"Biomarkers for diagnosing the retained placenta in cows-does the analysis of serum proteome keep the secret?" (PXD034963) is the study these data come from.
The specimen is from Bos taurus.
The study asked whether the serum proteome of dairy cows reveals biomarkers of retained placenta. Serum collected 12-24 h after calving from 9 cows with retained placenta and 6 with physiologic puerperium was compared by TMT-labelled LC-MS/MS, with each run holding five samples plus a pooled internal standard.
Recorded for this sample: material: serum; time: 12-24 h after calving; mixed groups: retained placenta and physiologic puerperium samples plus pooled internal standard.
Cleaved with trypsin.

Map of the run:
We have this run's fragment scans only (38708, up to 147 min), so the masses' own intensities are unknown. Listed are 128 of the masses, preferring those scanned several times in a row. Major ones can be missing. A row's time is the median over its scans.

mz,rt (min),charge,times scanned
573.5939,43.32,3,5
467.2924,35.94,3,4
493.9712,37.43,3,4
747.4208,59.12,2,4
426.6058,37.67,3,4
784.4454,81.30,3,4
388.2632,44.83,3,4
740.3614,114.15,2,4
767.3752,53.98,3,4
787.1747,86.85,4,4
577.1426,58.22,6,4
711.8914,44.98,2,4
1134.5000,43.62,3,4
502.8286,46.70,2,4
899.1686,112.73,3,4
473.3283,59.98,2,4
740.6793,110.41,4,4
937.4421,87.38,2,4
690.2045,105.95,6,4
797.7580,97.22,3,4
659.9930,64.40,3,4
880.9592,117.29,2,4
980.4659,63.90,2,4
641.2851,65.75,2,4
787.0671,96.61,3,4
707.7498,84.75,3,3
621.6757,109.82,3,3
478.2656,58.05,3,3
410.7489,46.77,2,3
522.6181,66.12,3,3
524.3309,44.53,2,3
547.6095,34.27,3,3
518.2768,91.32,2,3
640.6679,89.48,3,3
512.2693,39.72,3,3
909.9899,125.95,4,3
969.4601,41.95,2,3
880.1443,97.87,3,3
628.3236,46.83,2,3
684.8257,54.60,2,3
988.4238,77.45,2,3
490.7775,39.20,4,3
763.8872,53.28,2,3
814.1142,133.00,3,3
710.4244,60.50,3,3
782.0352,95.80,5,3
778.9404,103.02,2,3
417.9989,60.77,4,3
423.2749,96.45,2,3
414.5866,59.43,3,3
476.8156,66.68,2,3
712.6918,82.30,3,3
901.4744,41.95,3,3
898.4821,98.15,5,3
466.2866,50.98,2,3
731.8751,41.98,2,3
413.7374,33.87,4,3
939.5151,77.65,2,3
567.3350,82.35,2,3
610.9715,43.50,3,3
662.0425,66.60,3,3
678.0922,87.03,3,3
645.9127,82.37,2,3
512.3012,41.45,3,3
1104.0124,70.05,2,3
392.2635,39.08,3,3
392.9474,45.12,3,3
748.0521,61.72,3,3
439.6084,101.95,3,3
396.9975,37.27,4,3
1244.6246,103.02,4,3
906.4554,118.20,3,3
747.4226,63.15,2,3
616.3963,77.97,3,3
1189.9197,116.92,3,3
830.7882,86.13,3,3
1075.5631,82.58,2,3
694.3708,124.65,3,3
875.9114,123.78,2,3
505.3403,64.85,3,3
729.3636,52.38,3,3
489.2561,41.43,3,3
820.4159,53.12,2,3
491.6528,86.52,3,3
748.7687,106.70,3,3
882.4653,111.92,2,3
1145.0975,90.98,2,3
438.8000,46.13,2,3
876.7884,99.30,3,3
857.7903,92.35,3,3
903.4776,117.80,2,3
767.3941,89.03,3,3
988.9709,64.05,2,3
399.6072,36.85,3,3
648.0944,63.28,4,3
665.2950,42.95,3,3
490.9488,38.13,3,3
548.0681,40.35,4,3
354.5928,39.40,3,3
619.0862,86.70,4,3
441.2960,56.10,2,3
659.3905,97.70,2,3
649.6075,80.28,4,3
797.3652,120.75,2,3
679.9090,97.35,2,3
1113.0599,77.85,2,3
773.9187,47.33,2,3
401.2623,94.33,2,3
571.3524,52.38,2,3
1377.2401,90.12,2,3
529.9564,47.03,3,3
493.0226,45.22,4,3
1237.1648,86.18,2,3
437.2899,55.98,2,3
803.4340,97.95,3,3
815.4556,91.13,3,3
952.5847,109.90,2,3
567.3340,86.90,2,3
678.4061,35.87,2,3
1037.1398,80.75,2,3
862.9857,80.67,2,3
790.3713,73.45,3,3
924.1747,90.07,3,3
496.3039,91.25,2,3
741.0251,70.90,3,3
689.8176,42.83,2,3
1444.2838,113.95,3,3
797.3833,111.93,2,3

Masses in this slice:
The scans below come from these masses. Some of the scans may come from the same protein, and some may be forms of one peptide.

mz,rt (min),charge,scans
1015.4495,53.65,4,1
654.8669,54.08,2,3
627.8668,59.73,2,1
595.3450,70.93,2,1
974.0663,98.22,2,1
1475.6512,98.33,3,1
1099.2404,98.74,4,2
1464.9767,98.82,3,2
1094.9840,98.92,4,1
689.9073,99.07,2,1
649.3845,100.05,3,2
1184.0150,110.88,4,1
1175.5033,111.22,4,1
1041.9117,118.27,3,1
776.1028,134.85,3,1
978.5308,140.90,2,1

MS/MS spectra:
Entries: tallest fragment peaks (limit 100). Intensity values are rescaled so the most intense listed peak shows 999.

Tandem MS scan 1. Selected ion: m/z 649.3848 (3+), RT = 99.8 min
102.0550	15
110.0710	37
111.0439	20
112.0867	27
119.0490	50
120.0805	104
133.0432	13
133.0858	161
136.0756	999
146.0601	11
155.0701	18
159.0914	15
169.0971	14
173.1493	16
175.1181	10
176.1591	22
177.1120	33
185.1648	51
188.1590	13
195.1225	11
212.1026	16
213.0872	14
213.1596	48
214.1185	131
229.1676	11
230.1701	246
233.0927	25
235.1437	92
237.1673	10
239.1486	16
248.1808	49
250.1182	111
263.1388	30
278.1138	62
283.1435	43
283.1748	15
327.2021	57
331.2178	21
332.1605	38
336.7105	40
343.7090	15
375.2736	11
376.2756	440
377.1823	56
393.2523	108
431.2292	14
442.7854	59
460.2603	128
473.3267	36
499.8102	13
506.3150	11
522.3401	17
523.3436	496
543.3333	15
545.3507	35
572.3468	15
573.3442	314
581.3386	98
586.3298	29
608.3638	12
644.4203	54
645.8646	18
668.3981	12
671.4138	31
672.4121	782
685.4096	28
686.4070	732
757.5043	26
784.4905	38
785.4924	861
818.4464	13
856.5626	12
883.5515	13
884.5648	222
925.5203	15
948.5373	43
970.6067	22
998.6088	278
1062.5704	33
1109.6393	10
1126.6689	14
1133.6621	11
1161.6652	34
Call: [+229.1629]-TELVLVNYVYFK[+229.1629]
P(correct): 99%
Close rivals: none
Assignments:
Y immonium 136.0756
b5 785.4924
b4 672.4121
y3 686.4070
y2 523.3436
y1 376.2756
b3 573.3442
b7 998.6088
intact tag 230.1701
b6 884.5648
internal VN 214.1185
b2 460.2603
internal NY-CO 250.1182
F immonium 120.0805
internal YV-CO 235.1437
internal NY 278.1138
internal LVN 327.2021
internal VNY 377.1823
a4 644.4203
internal LV-CO 185.1648
internal LV 213.1596
y5 948.5373
a3 545.3507
b8 1161.6652
internal YV 263.1388
a5 757.5043
a7 970.6067
b1 331.2178
y3++ 343.7090
E immonium 102.0550
y3-H2O 668.3981
y2-NH3 506.3150

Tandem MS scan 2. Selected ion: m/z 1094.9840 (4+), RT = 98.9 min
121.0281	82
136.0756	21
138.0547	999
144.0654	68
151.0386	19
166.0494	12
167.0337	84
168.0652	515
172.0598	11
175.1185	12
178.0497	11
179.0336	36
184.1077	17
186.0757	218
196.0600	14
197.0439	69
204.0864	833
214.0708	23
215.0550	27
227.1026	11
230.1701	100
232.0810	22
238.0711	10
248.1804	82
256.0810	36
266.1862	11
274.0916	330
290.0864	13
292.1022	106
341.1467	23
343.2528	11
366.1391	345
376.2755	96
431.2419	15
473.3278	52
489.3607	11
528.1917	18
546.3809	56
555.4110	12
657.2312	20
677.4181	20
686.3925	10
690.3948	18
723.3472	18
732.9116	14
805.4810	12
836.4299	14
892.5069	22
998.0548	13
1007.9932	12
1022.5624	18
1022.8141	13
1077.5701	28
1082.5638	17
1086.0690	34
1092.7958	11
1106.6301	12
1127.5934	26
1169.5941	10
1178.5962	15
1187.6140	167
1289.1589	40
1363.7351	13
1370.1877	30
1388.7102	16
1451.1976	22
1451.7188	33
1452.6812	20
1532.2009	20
Call: [+229.1629]-SNYELN[+2204.7724]DTLSQMGIK[+229.1629] as its M+1 isotope
P(correct): 90%
Close rivals: none
Assignments:
HexNAc fragment oxonium 138.0547
HexNAc oxonium 204.0864
HexNAc-2H2O oxonium 168.0652
HexHexNAc oxonium 366.1391
NeuAc-H2O oxonium 274.0916
HexNAc-H2O oxonium 186.0757
Y1++ 1187.6140
NeuAc oxonium 292.1022
intact tag 230.1701
y1 376.2755
HexNAc fragment oxonium 144.0654
y3 546.3809
Y2++ 1289.1589
Y0++ 1086.0690
Y3++ 1370.1877
y6 892.5069
Y4++ 1451.1976
Y immonium 136.0756
y4 677.4181
HexHexNAcNeuAc oxonium 657.2312
Hex2HexNAc oxonium 528.1917
b4 723.3472
b2 431.2419
b5 836.4299
y8 1106.6301
y5 805.4810
y2 489.3607

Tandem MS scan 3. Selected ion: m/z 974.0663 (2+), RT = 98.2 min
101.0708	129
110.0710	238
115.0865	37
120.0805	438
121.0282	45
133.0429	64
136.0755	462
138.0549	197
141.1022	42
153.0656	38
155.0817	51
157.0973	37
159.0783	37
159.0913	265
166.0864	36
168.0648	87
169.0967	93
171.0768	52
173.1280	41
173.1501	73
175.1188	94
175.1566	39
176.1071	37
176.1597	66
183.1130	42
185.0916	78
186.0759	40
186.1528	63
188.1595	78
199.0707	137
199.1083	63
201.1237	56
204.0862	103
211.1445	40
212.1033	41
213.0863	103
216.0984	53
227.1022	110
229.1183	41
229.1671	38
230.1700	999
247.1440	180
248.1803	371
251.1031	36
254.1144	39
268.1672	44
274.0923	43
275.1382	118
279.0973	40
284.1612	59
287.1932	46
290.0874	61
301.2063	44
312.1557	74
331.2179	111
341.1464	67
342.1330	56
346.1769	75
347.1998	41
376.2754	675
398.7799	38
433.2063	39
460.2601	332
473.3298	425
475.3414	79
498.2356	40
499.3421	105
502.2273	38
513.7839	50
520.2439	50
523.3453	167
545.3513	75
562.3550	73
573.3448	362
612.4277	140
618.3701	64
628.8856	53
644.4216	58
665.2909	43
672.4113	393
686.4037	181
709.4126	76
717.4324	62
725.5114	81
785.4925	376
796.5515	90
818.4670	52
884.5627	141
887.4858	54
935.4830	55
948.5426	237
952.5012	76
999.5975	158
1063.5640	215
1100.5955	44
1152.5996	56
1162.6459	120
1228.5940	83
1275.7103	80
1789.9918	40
Relative to scan 1, the neutral mass is about 0.99 Da heavier. Shared peaks include that scan's b3, b4, b5, b6, y1, y2, y3 and y5. Moved by the same mass: that scan's b7 to 999.5975, b8 to 1162.6459.
Call: [+229.1629]-TELVLVN[+0.9840]YVYFK[+229.1629]
P(correct): 99%
Close rivals: none
Assignments:
intact tag 230.1700
y1 376.2754
Y immonium 136.0755
F immonium 120.0805
b4 672.4113
b5 785.4925
b3 573.3448
b2 460.2601
y5 948.5426
y6 1063.5640
y3 686.4037
y2 523.3453
b7 999.5975
b6 884.5627
b8 1162.6459
b1 331.2179
y8 1275.7103
a3 545.3513
a4 644.4216

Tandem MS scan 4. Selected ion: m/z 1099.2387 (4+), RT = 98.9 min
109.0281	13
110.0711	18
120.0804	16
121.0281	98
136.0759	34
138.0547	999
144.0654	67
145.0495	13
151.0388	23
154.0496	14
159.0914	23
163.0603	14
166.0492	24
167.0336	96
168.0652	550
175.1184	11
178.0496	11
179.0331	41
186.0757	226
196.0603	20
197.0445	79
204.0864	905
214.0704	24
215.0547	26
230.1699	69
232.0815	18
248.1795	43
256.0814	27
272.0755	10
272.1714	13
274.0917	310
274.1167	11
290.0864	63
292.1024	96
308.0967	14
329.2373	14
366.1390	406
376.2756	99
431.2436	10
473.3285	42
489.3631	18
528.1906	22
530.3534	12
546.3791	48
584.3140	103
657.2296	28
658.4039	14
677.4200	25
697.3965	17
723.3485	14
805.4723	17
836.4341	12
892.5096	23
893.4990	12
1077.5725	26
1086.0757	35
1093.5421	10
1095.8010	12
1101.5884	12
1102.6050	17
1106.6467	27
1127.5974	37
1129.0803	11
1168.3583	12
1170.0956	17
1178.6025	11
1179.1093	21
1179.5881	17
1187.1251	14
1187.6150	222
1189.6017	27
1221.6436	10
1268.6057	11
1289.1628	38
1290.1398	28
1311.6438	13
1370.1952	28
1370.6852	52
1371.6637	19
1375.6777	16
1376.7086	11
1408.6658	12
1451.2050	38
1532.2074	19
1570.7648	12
Call: [+229.1629]-SNYELN[+2220.7674]DTLSQMGIK[+229.1629] as its M+2 isotope
P(correct): 90%
Close rivals: none
Assignments:
HexNAc fragment oxonium 138.0547
HexNAc oxonium 204.0864
HexNAc-2H2O oxonium 168.0652
HexHexNAc oxonium 366.1390
NeuAc-H2O oxonium 274.0917
HexNAc-H2O oxonium 186.0757
Y1++ 1187.6150
y1 376.2756
NeuAc oxonium 292.1024
intact tag 230.1699
HexNAc fragment oxonium 144.0654
NeuGc-H2O oxonium 290.0864
y3 546.3791
Y4++ 1451.2050
Y0++ 1086.0757
Y immonium 136.0759
HexHexNAcNeuAc oxonium 657.2296
y8 1106.6467
y4 677.4200
y6 892.5096
Hex2HexNAc oxonium 528.1906
y2 489.3631
y5 805.4723
b4 723.3485
NeuGc oxonium 308.0967
b5 836.4341
b2 431.2436

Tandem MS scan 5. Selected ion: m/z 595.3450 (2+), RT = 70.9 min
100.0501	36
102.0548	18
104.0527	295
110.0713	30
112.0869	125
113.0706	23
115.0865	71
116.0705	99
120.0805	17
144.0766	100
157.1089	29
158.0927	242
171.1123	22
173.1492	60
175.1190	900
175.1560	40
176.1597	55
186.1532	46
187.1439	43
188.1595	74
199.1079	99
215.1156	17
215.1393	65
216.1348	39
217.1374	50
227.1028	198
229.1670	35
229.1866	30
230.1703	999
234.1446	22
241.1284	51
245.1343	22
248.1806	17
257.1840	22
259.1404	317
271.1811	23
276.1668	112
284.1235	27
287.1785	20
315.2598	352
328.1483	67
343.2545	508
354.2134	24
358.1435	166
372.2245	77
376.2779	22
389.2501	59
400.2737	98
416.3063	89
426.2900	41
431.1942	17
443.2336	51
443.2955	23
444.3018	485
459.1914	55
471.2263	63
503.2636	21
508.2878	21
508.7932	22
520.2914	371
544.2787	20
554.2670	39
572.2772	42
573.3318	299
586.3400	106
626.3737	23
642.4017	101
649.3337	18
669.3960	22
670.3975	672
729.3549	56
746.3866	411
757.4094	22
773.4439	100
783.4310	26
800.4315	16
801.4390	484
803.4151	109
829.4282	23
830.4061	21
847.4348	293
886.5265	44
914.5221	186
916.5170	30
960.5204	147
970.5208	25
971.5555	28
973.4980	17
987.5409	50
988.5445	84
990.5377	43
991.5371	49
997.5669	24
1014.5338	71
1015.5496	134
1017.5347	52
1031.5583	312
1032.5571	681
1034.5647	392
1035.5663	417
Call: [+229.1629]-LTPEMLTR
P(correct): 99%
Close rivals: none
Assignments:
intact tag 230.1703
y1 175.1190
b4 670.3975
b1 343.2545
b2 444.3018
b5 801.4390
y6 746.3866
y4 520.2914
a1 315.2598
y2-NH3 259.1404
M immonium 104.0527
y7 847.4348
y1-NH3 158.0927
internal PE 227.1028
b6 914.5221
internal PEM 358.1435
R-NH3 immonium 112.0869
y2 276.1668
p-H2O++ 586.3400
a4 642.4017
a5 773.4439
internal TP 199.1079
a2 416.3063
y3-NH3 372.2245
internal TPE 328.1483
internal LT 215.1393
internal PEML 471.2263
y3 389.2501
y6-NH3 729.3549
internal TPEM 459.1914
internal ML-CO 217.1374
a6 886.5265
internal LT-CO 187.1439
internal PEMLT 572.2772
b2-H2O 426.2900
y1-H2O 157.1089
b5-H2O 783.4310
b7-H2O 997.5669
y7-H2O 829.4282
internal ML 245.1343
internal TP-CO 171.1123
y4-NH3 503.2636
y7-NH3 830.4061
y5 649.3337
E immonium 102.0548

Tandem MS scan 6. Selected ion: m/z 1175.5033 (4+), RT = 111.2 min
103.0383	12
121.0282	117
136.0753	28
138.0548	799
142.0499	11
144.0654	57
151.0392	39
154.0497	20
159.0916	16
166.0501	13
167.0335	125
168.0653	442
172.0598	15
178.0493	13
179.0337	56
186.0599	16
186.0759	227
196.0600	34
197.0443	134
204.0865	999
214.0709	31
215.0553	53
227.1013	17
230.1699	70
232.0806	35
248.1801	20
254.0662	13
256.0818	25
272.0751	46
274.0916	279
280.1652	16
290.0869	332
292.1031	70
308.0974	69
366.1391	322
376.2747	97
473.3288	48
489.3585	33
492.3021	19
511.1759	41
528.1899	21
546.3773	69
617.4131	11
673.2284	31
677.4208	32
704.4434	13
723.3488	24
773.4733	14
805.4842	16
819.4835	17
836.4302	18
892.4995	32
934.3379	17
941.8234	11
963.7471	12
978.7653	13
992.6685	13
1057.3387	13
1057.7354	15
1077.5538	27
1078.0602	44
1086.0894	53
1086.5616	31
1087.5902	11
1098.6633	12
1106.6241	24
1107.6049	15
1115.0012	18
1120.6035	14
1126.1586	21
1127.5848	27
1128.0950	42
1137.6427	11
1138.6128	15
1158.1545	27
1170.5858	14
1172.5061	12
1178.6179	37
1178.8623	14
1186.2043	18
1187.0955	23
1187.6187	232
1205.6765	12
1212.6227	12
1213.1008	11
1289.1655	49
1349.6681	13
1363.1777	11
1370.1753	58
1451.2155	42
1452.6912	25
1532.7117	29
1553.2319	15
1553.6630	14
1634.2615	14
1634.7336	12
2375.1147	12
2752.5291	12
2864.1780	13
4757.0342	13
Call: [+229.1629]-SNYELN[+2527.8577]DTLSQMGIK[+229.1629]
P(correct): 90%
Close rivals: none
Assignments:
HexNAc oxonium 204.0865
HexNAc fragment oxonium 138.0548
HexNAc-2H2O oxonium 168.0653
NeuGc-H2O oxonium 290.0869
HexHexNAc oxonium 366.1391
NeuAc-H2O oxonium 274.0916
Y1++ 1187.6187
HexNAc-H2O oxonium 186.0759
y1 376.2747
NeuAc oxonium 292.1031
intact tag 230.1699
y3 546.3773
NeuGc oxonium 308.0974
Y3++ 1370.1753
HexNAc fragment oxonium 144.0654
Y0++ 1086.0894
Y2++ 1289.1655
Y4++ 1451.2155
y2 489.3585
y6 892.4995
y4 677.4208
Y immonium 136.0753
y8 1106.6241
b4 723.3488
Hex2HexNAc oxonium 528.1899
b5 836.4302
y5 805.4842

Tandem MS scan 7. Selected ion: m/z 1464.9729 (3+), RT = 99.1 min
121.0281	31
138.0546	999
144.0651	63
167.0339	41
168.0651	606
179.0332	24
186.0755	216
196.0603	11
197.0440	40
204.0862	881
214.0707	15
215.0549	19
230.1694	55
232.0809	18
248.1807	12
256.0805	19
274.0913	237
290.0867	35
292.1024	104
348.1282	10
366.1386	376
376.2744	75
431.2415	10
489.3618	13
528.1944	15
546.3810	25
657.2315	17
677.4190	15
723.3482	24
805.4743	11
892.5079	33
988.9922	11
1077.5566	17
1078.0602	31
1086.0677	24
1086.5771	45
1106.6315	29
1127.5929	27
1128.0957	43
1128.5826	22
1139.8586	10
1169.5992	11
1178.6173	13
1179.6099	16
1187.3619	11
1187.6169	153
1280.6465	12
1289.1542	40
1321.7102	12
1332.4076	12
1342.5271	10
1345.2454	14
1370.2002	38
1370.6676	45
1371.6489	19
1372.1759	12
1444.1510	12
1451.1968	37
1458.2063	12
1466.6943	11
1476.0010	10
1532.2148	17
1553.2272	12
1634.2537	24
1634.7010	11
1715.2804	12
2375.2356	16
Call: [+229.1629]-SNYELNDTLSQMGIK[+229.1629] carrying about 2222 Da of N-glycan of unsettled composition
P(correct): 90%
Close rivals: none
Assignments:
HexNAc fragment oxonium 138.0546
HexNAc oxonium 204.0862
HexNAc-2H2O oxonium 168.0651
HexHexNAc oxonium 366.1386
NeuAc-H2O oxonium 274.0913
HexNAc-H2O oxonium 186.0755
Y1++ 1187.6169
NeuAc oxonium 292.1024
y1 376.2744
HexNAc fragment oxonium 144.0651
intact tag 230.1694
Y0++ 13C 1086.5771
Y2++ 1289.1542
Y3++ 1370.2002
Y4++ 1451.1968
y6 892.5079
y8 1106.6315
y3 546.3810
b4 723.3482
Y0++ 1086.0677
Y5++ 1532.2148
HexHexNAcNeuAc oxonium 657.2315
y4 677.4190
Hex2HexNAc oxonium 528.1944
y2 489.3618
y5 805.4743
b2 431.2415

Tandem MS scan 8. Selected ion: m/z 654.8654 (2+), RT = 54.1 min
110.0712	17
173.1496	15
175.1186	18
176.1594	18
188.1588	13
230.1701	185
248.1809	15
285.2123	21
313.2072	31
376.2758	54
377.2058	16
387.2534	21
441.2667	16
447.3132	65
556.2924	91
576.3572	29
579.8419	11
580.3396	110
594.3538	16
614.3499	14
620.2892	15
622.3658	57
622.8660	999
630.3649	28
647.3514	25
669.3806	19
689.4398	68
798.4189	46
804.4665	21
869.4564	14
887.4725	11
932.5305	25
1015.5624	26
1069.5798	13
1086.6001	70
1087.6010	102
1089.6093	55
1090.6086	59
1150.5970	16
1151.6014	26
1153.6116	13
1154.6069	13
Call: [+229.1629]-M[+15.9949]QDLEAK[+229.1629]
P(correct): 90%
Close rivals: none
Assignments:
p-CH4SO++ 622.8660
intact tag 230.1701
b3-CH4SO 556.2924
y4 689.4398
y2 447.3132
y1 376.2758
b5-CH4SO 798.4189
y3 576.3572
y6 932.5305
y5 804.4665
b4-CH4SO 669.3806
b1 377.2058
b2-CH4SO 441.2667
b3 620.2892
b6-CH4SO 869.4564

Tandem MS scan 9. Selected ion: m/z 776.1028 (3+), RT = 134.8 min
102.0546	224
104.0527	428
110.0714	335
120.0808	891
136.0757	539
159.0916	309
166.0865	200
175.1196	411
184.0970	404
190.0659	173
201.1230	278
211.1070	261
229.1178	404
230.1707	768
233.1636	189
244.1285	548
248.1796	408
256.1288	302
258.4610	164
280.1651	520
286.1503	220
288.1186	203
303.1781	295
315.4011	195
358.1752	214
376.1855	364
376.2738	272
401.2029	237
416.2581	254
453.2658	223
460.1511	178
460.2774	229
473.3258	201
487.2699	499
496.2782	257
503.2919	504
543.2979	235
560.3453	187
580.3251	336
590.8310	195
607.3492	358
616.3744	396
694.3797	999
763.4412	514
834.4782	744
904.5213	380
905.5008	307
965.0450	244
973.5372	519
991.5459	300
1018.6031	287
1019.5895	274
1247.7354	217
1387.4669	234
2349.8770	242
Call: [+229.1629]-VMFSPLSVSMALAFLSLGAR
P(correct): 99%
Close rivals: none
Assignments:
b4 694.3797
F immonium 120.0808
intact tag 230.1707
y8 834.4782
b7-H2O 973.5372
y7 763.4412
y5 503.2919
M immonium 104.0527
y1 175.1196
y6 616.3744
b6 904.5213
b3 607.3492
b7 991.5459
y3 303.1781
y10 1018.6031
internal LS 201.1230
y4 416.2581
b2 460.2774
y3-NH3 286.1503

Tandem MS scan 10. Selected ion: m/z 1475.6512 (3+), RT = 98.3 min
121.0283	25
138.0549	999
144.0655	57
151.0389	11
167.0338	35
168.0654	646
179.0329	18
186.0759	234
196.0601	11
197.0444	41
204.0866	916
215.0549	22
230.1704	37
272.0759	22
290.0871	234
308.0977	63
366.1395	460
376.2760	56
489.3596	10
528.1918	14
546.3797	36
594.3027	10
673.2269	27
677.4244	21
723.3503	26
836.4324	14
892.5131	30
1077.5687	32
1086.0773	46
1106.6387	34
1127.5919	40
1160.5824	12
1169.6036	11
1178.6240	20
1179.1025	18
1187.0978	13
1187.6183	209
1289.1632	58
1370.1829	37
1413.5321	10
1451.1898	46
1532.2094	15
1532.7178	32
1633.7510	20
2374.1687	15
Call: [+229.1629]-SNYELN[+2253.7776]DTLSQMGIK[+229.1629]
P(correct): 90%
Close rivals: none
Assignments:
HexNAc fragment oxonium 138.0549
HexNAc oxonium 204.0866
HexNAc-2H2O oxonium 168.0654
HexHexNAc oxonium 366.1395
NeuGc-H2O oxonium 290.0871
HexNAc-H2O oxonium 186.0759
Y1++ 1187.6183
NeuGc oxonium 308.0977
Y2++ 1289.1632
HexNAc fragment oxonium 144.0655
y1 376.2760
Y4++ 1451.1898
Y0++ 1086.0773
intact tag 230.1704
Y3++ 1370.1829
y3 546.3797
y8 1106.6387
y6 892.5131
b4 723.3503
y4 677.4244
b5 836.4324
Hex2HexNAc oxonium 528.1918
b3 594.3027
y2 489.3596

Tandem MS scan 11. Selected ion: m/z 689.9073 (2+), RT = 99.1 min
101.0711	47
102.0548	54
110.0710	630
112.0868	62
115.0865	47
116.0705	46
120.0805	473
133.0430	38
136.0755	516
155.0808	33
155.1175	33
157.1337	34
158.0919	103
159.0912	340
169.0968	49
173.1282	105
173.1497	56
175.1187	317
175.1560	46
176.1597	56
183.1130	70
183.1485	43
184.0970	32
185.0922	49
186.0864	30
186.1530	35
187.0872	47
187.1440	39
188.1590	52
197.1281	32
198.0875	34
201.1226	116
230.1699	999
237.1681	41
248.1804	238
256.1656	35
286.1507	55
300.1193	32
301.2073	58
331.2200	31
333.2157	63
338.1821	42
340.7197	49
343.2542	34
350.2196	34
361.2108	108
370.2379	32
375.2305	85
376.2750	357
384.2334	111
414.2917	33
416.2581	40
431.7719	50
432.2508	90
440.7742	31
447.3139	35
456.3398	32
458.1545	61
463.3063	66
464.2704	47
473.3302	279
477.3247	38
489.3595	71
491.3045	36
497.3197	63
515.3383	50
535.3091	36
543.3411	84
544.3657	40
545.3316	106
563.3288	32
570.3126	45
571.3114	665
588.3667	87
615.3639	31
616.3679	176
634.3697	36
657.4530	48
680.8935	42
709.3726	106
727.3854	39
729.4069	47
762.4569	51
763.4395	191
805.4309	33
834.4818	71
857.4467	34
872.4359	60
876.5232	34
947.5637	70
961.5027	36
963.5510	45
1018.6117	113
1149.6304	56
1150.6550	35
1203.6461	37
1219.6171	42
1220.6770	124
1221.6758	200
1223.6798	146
Against scan 9, the neutral mass is about 947.49 Da lighter. Shared peaks include scan 9's y1, y4, y8 and y10.
Call: [+229.1629]-MALAFLSLGAR
P(correct): 99%
Close rivals: none
Assignments:
intact tag 230.1699
F immonium 120.0805
y1 175.1187
b5 763.4395
b4 616.3679
y10 1018.6117
b1 361.2108
b3 545.3316
y1-NH3 158.0919
b2 432.2508
y8 834.4818
y9 947.5637
a1 333.2157
R-NH3 immonium 112.0868
y3-NH3 286.1507
b7 963.5510
p-H2O++ 680.8935
y4 416.2581
internal ALA 256.1656
b6 876.5232

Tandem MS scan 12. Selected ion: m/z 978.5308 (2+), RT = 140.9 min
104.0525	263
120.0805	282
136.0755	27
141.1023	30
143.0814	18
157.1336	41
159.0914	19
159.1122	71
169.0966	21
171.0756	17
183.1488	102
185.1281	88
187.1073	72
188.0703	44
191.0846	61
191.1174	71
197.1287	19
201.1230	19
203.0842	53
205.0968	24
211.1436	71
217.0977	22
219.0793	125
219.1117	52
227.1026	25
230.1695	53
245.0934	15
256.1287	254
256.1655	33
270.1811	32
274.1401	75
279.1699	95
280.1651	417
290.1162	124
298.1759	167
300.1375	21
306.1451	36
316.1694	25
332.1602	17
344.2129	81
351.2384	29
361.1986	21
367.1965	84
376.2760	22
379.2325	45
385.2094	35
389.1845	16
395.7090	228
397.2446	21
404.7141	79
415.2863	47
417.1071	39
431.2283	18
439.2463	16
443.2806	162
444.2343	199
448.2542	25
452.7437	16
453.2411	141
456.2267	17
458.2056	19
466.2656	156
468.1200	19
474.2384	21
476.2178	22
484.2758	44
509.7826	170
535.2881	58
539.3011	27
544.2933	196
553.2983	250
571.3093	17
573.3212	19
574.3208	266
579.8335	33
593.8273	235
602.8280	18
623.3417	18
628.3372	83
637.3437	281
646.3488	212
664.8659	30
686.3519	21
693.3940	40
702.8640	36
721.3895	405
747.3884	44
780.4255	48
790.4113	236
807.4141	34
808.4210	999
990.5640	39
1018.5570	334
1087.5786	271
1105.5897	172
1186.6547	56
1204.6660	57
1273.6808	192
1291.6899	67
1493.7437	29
Call: [+229.1629]-NVMFSPLSVSMALAFL
P(correct): 99%
Close rivals: none
Assignments:
b5 808.4210
internal SPL-H2O 280.1651
b4 721.3895
b7 1018.5570
F immonium 120.0805
b8-H2O 1087.5786
b3 574.3208
M immonium 104.0525
internal SVS-H2O 256.1287
b5-H2O 790.4113
b10-H2O 1273.6808
b8 1105.5897
internal SPL 298.1759
b2 443.2806
internal SM 219.0793
internal SMA 290.1162
internal PL-CO 183.1488
y2 279.1699
internal AL 185.1281
b1 344.2129
internal SVS 274.1401
internal SV 187.1073
internal SV-CO 159.1122
internal PL 211.1436
internal AF-CO 191.1174
b10 1291.6899
internal SM-CO 191.0846
b9 1204.6660
b9-H2O 1186.6547
intact tag 230.1695
internal MA 203.0842
internal AF 219.1117
a5 780.4255
a2 415.2863
internal PLSVS 484.2758
internal AL-CO 157.1336
a4 693.3940
a7 990.5640
internal SPLS 385.2094
internal ALA 256.1655
internal MAL 316.1694
internal PLSV 397.2446
internal SV-H2O 169.0966
internal LS 201.1230
internal FSP 332.1602
internal VSMA 389.1845

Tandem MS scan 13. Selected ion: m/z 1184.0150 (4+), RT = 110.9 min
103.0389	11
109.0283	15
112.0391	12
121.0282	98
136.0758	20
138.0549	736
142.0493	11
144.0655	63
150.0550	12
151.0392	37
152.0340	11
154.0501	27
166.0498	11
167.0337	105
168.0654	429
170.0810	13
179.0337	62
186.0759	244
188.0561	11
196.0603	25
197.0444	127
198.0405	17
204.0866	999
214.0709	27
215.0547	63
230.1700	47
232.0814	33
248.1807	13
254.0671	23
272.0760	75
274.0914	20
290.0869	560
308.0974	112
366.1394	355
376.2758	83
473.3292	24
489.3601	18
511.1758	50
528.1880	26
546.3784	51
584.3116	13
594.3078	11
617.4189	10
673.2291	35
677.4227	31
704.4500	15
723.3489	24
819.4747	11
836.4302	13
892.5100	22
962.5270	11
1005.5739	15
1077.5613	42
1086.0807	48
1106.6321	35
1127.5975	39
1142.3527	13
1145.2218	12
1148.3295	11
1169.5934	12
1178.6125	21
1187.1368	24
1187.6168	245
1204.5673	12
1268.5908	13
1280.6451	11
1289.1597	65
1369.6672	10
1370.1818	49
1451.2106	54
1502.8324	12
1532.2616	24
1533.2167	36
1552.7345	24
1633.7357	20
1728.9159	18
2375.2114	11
Call: [+229.1629]-SNYELN[+2560.8679]DTLSQMGIK[+229.1629] as its M+1 isotope
P(correct): 90%
Close rivals: none
Assignments:
HexNAc oxonium 204.0866
HexNAc fragment oxonium 138.0549
NeuGc-H2O oxonium 290.0869
HexNAc-2H2O oxonium 168.0654
HexHexNAc oxonium 366.1394
Y1++ 1187.6168
HexNAc-H2O oxonium 186.0759
NeuGc oxonium 308.0974
y1 376.2758
Y2++ 1289.1597
HexNAc fragment oxonium 144.0655
Y4++ 1451.2106
y3 546.3784
Y3++ 1370.1818
Y0++ 1086.0807
intact tag 230.1700
y8 1106.6321
y4 677.4227
Hex2HexNAc oxonium 528.1880
b4 723.3489
y6 892.5100
Y immonium 136.0758
y2 489.3601
b5 836.4302
b3 594.3078

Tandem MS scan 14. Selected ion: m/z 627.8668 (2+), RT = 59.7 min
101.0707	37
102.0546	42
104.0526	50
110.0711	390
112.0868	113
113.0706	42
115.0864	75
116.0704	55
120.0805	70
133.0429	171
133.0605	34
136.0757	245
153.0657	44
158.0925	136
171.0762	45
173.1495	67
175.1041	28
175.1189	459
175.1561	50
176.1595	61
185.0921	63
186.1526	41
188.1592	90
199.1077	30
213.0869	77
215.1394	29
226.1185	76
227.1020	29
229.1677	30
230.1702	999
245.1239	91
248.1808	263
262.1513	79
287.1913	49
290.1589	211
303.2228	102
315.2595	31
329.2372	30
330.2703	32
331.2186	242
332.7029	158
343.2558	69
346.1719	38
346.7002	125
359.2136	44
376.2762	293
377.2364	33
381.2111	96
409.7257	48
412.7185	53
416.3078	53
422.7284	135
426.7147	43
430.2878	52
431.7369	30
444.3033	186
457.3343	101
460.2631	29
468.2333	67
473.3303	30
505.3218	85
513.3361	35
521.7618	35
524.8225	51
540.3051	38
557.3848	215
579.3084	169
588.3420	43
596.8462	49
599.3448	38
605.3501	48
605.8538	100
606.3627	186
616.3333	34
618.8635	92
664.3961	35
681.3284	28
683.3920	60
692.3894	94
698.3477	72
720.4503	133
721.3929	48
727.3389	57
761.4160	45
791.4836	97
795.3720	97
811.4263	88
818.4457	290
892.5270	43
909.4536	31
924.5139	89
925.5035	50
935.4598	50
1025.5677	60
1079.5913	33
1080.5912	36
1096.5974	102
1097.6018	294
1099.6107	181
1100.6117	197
Call: [+229.1629]-TLIYATTSR
P(correct): 75%
Close rivals: none
Assignments:
intact tag 230.1702
y1 175.1189
Y immonium 136.0757
b1 331.2186
b3 557.3848
b2 444.3033
y1-NH3 158.0925
b4 720.4503
R-NH3 immonium 112.0868
a1 303.2228
b5 791.4836
p-H2O++ 618.8635
y2-NH3 245.1239
y8 924.5139
y7 811.4263
y2 262.1513
y6 698.3477
a2 416.3078
b6 892.5270
y3-NH3 346.1719
y6-NH3 681.3284

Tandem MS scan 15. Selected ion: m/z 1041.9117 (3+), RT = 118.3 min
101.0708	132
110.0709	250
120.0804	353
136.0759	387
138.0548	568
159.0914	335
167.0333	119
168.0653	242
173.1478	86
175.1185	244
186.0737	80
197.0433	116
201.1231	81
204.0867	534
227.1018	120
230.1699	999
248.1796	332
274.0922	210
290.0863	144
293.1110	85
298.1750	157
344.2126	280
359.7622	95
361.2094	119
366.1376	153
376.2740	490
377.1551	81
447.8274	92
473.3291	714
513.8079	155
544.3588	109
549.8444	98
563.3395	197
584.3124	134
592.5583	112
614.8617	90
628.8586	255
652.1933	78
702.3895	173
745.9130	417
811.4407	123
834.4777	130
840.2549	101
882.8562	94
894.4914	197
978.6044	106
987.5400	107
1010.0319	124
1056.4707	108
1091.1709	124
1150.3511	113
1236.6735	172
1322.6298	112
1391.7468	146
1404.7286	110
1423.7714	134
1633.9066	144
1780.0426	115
Call: [+229.1629]-NPNK[+229.1629]NVMFSPLSVSMALAFLSLGAR as its M+1 isotope
P(correct): 90%
Close rivals: none
Assignments:
intact tag 230.1699
b9++ 745.9130
F immonium 120.0804
b1 344.2126
b7++ 628.8586
y1 175.1185
b6++ 563.3395
b12++ 894.4914
b8++ 702.3895
y12 1236.6735
internal SPL 298.1750
b5++ 513.8079
y8 834.4777
b14++ 987.5400

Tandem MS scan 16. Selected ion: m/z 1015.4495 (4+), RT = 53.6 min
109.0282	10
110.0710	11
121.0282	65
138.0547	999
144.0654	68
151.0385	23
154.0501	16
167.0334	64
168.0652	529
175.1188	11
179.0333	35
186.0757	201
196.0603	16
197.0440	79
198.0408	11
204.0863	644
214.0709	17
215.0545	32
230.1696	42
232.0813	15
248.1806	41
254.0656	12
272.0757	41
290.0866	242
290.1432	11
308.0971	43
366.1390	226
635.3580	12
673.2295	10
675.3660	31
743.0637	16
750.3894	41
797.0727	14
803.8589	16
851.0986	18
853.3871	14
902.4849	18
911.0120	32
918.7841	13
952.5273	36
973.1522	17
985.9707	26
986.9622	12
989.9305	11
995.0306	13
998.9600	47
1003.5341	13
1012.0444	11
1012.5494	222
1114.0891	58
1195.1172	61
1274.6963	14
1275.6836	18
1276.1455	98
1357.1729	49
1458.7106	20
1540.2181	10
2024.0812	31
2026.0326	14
Call: unassigned

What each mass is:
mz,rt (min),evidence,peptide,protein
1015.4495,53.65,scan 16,unknown,-
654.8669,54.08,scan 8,[+229.1629]-M[+15.9949]QDLEAK[+229.1629],SERPINA3-3 (or a close relative)
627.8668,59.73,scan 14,[+229.1629]-TLIYATTSR (uncertain),-
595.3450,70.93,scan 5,[+229.1629]-LTPEMLTR,SERPINA3-3 (or a close relative)
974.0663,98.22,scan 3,[+229.1629]-TELVLVN[+0.9840]YVYFK[+229.1629],SERPINA3-3 (or a close relative)
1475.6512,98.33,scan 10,[+229.1629]-SNYELN[+2253.7776]DTLSQMGIK[+229.1629],SERPINA3-3 (or a close relative)
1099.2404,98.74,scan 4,[+229.1629]-SNYELN[+2220.7674]DTLSQMGIK[+229.1629] as its M+2 isotope,SERPINA3-3 (or a close relative)
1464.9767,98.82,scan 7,[+229.1629]-SNYELNDTLSQMGIK[+229.1629] carrying about 2222 Da of N-glycan of unsettled composition,SERPINA3-3 (or a close relative)
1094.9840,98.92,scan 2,[+229.1629]-SNYELN[+2204.7724]DTLSQMGIK[+229.1629] as its M+1 isotope,SERPINA3-3 (or a close relative)
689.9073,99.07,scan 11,[+229.1629]-MALAFLSLGAR,SERPINA3-3 (or a close relative)
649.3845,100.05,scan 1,[+229.1629]-TELVLVNYVYFK[+229.1629],SERPINA3-3 (or a close relative)
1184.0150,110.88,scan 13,[+229.1629]-SNYELN[+2560.8679]DTLSQMGIK[+229.1629] as its M+1 isotope,SERPINA3-3 (or a close relative)
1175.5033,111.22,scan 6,[+229.1629]-SNYELN[+2527.8577]DTLSQMGIK[+229.1629],SERPINA3-3 (or a close relative)
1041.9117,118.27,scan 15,[+229.1629]-NPNK[+229.1629]NVMFSPLSVSMALAFLSLGAR as its M+1 isotope,SERPINA3-3 (or a close relative)
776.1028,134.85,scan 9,[+229.1629]-VMFSPLSVSMALAFLSLGAR,SERPINA3-3 (or a close relative)
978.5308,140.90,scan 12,[+229.1629]-NVMFSPLSVSMALAFL,SERPINA3-3 (or a close relative)

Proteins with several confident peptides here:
- Scans 1, 2, 3, 4, 5, 6, 7, 8, 9, 10, 11, 12, 13 and 15: 8 peptides of Serpin A3-3 (SERPINA3-3, Q3ZEJ6). These scans cover residues 62-86, 197-208, 277-291 and 313-327 of its 411 residues. Each could also come from a close relative.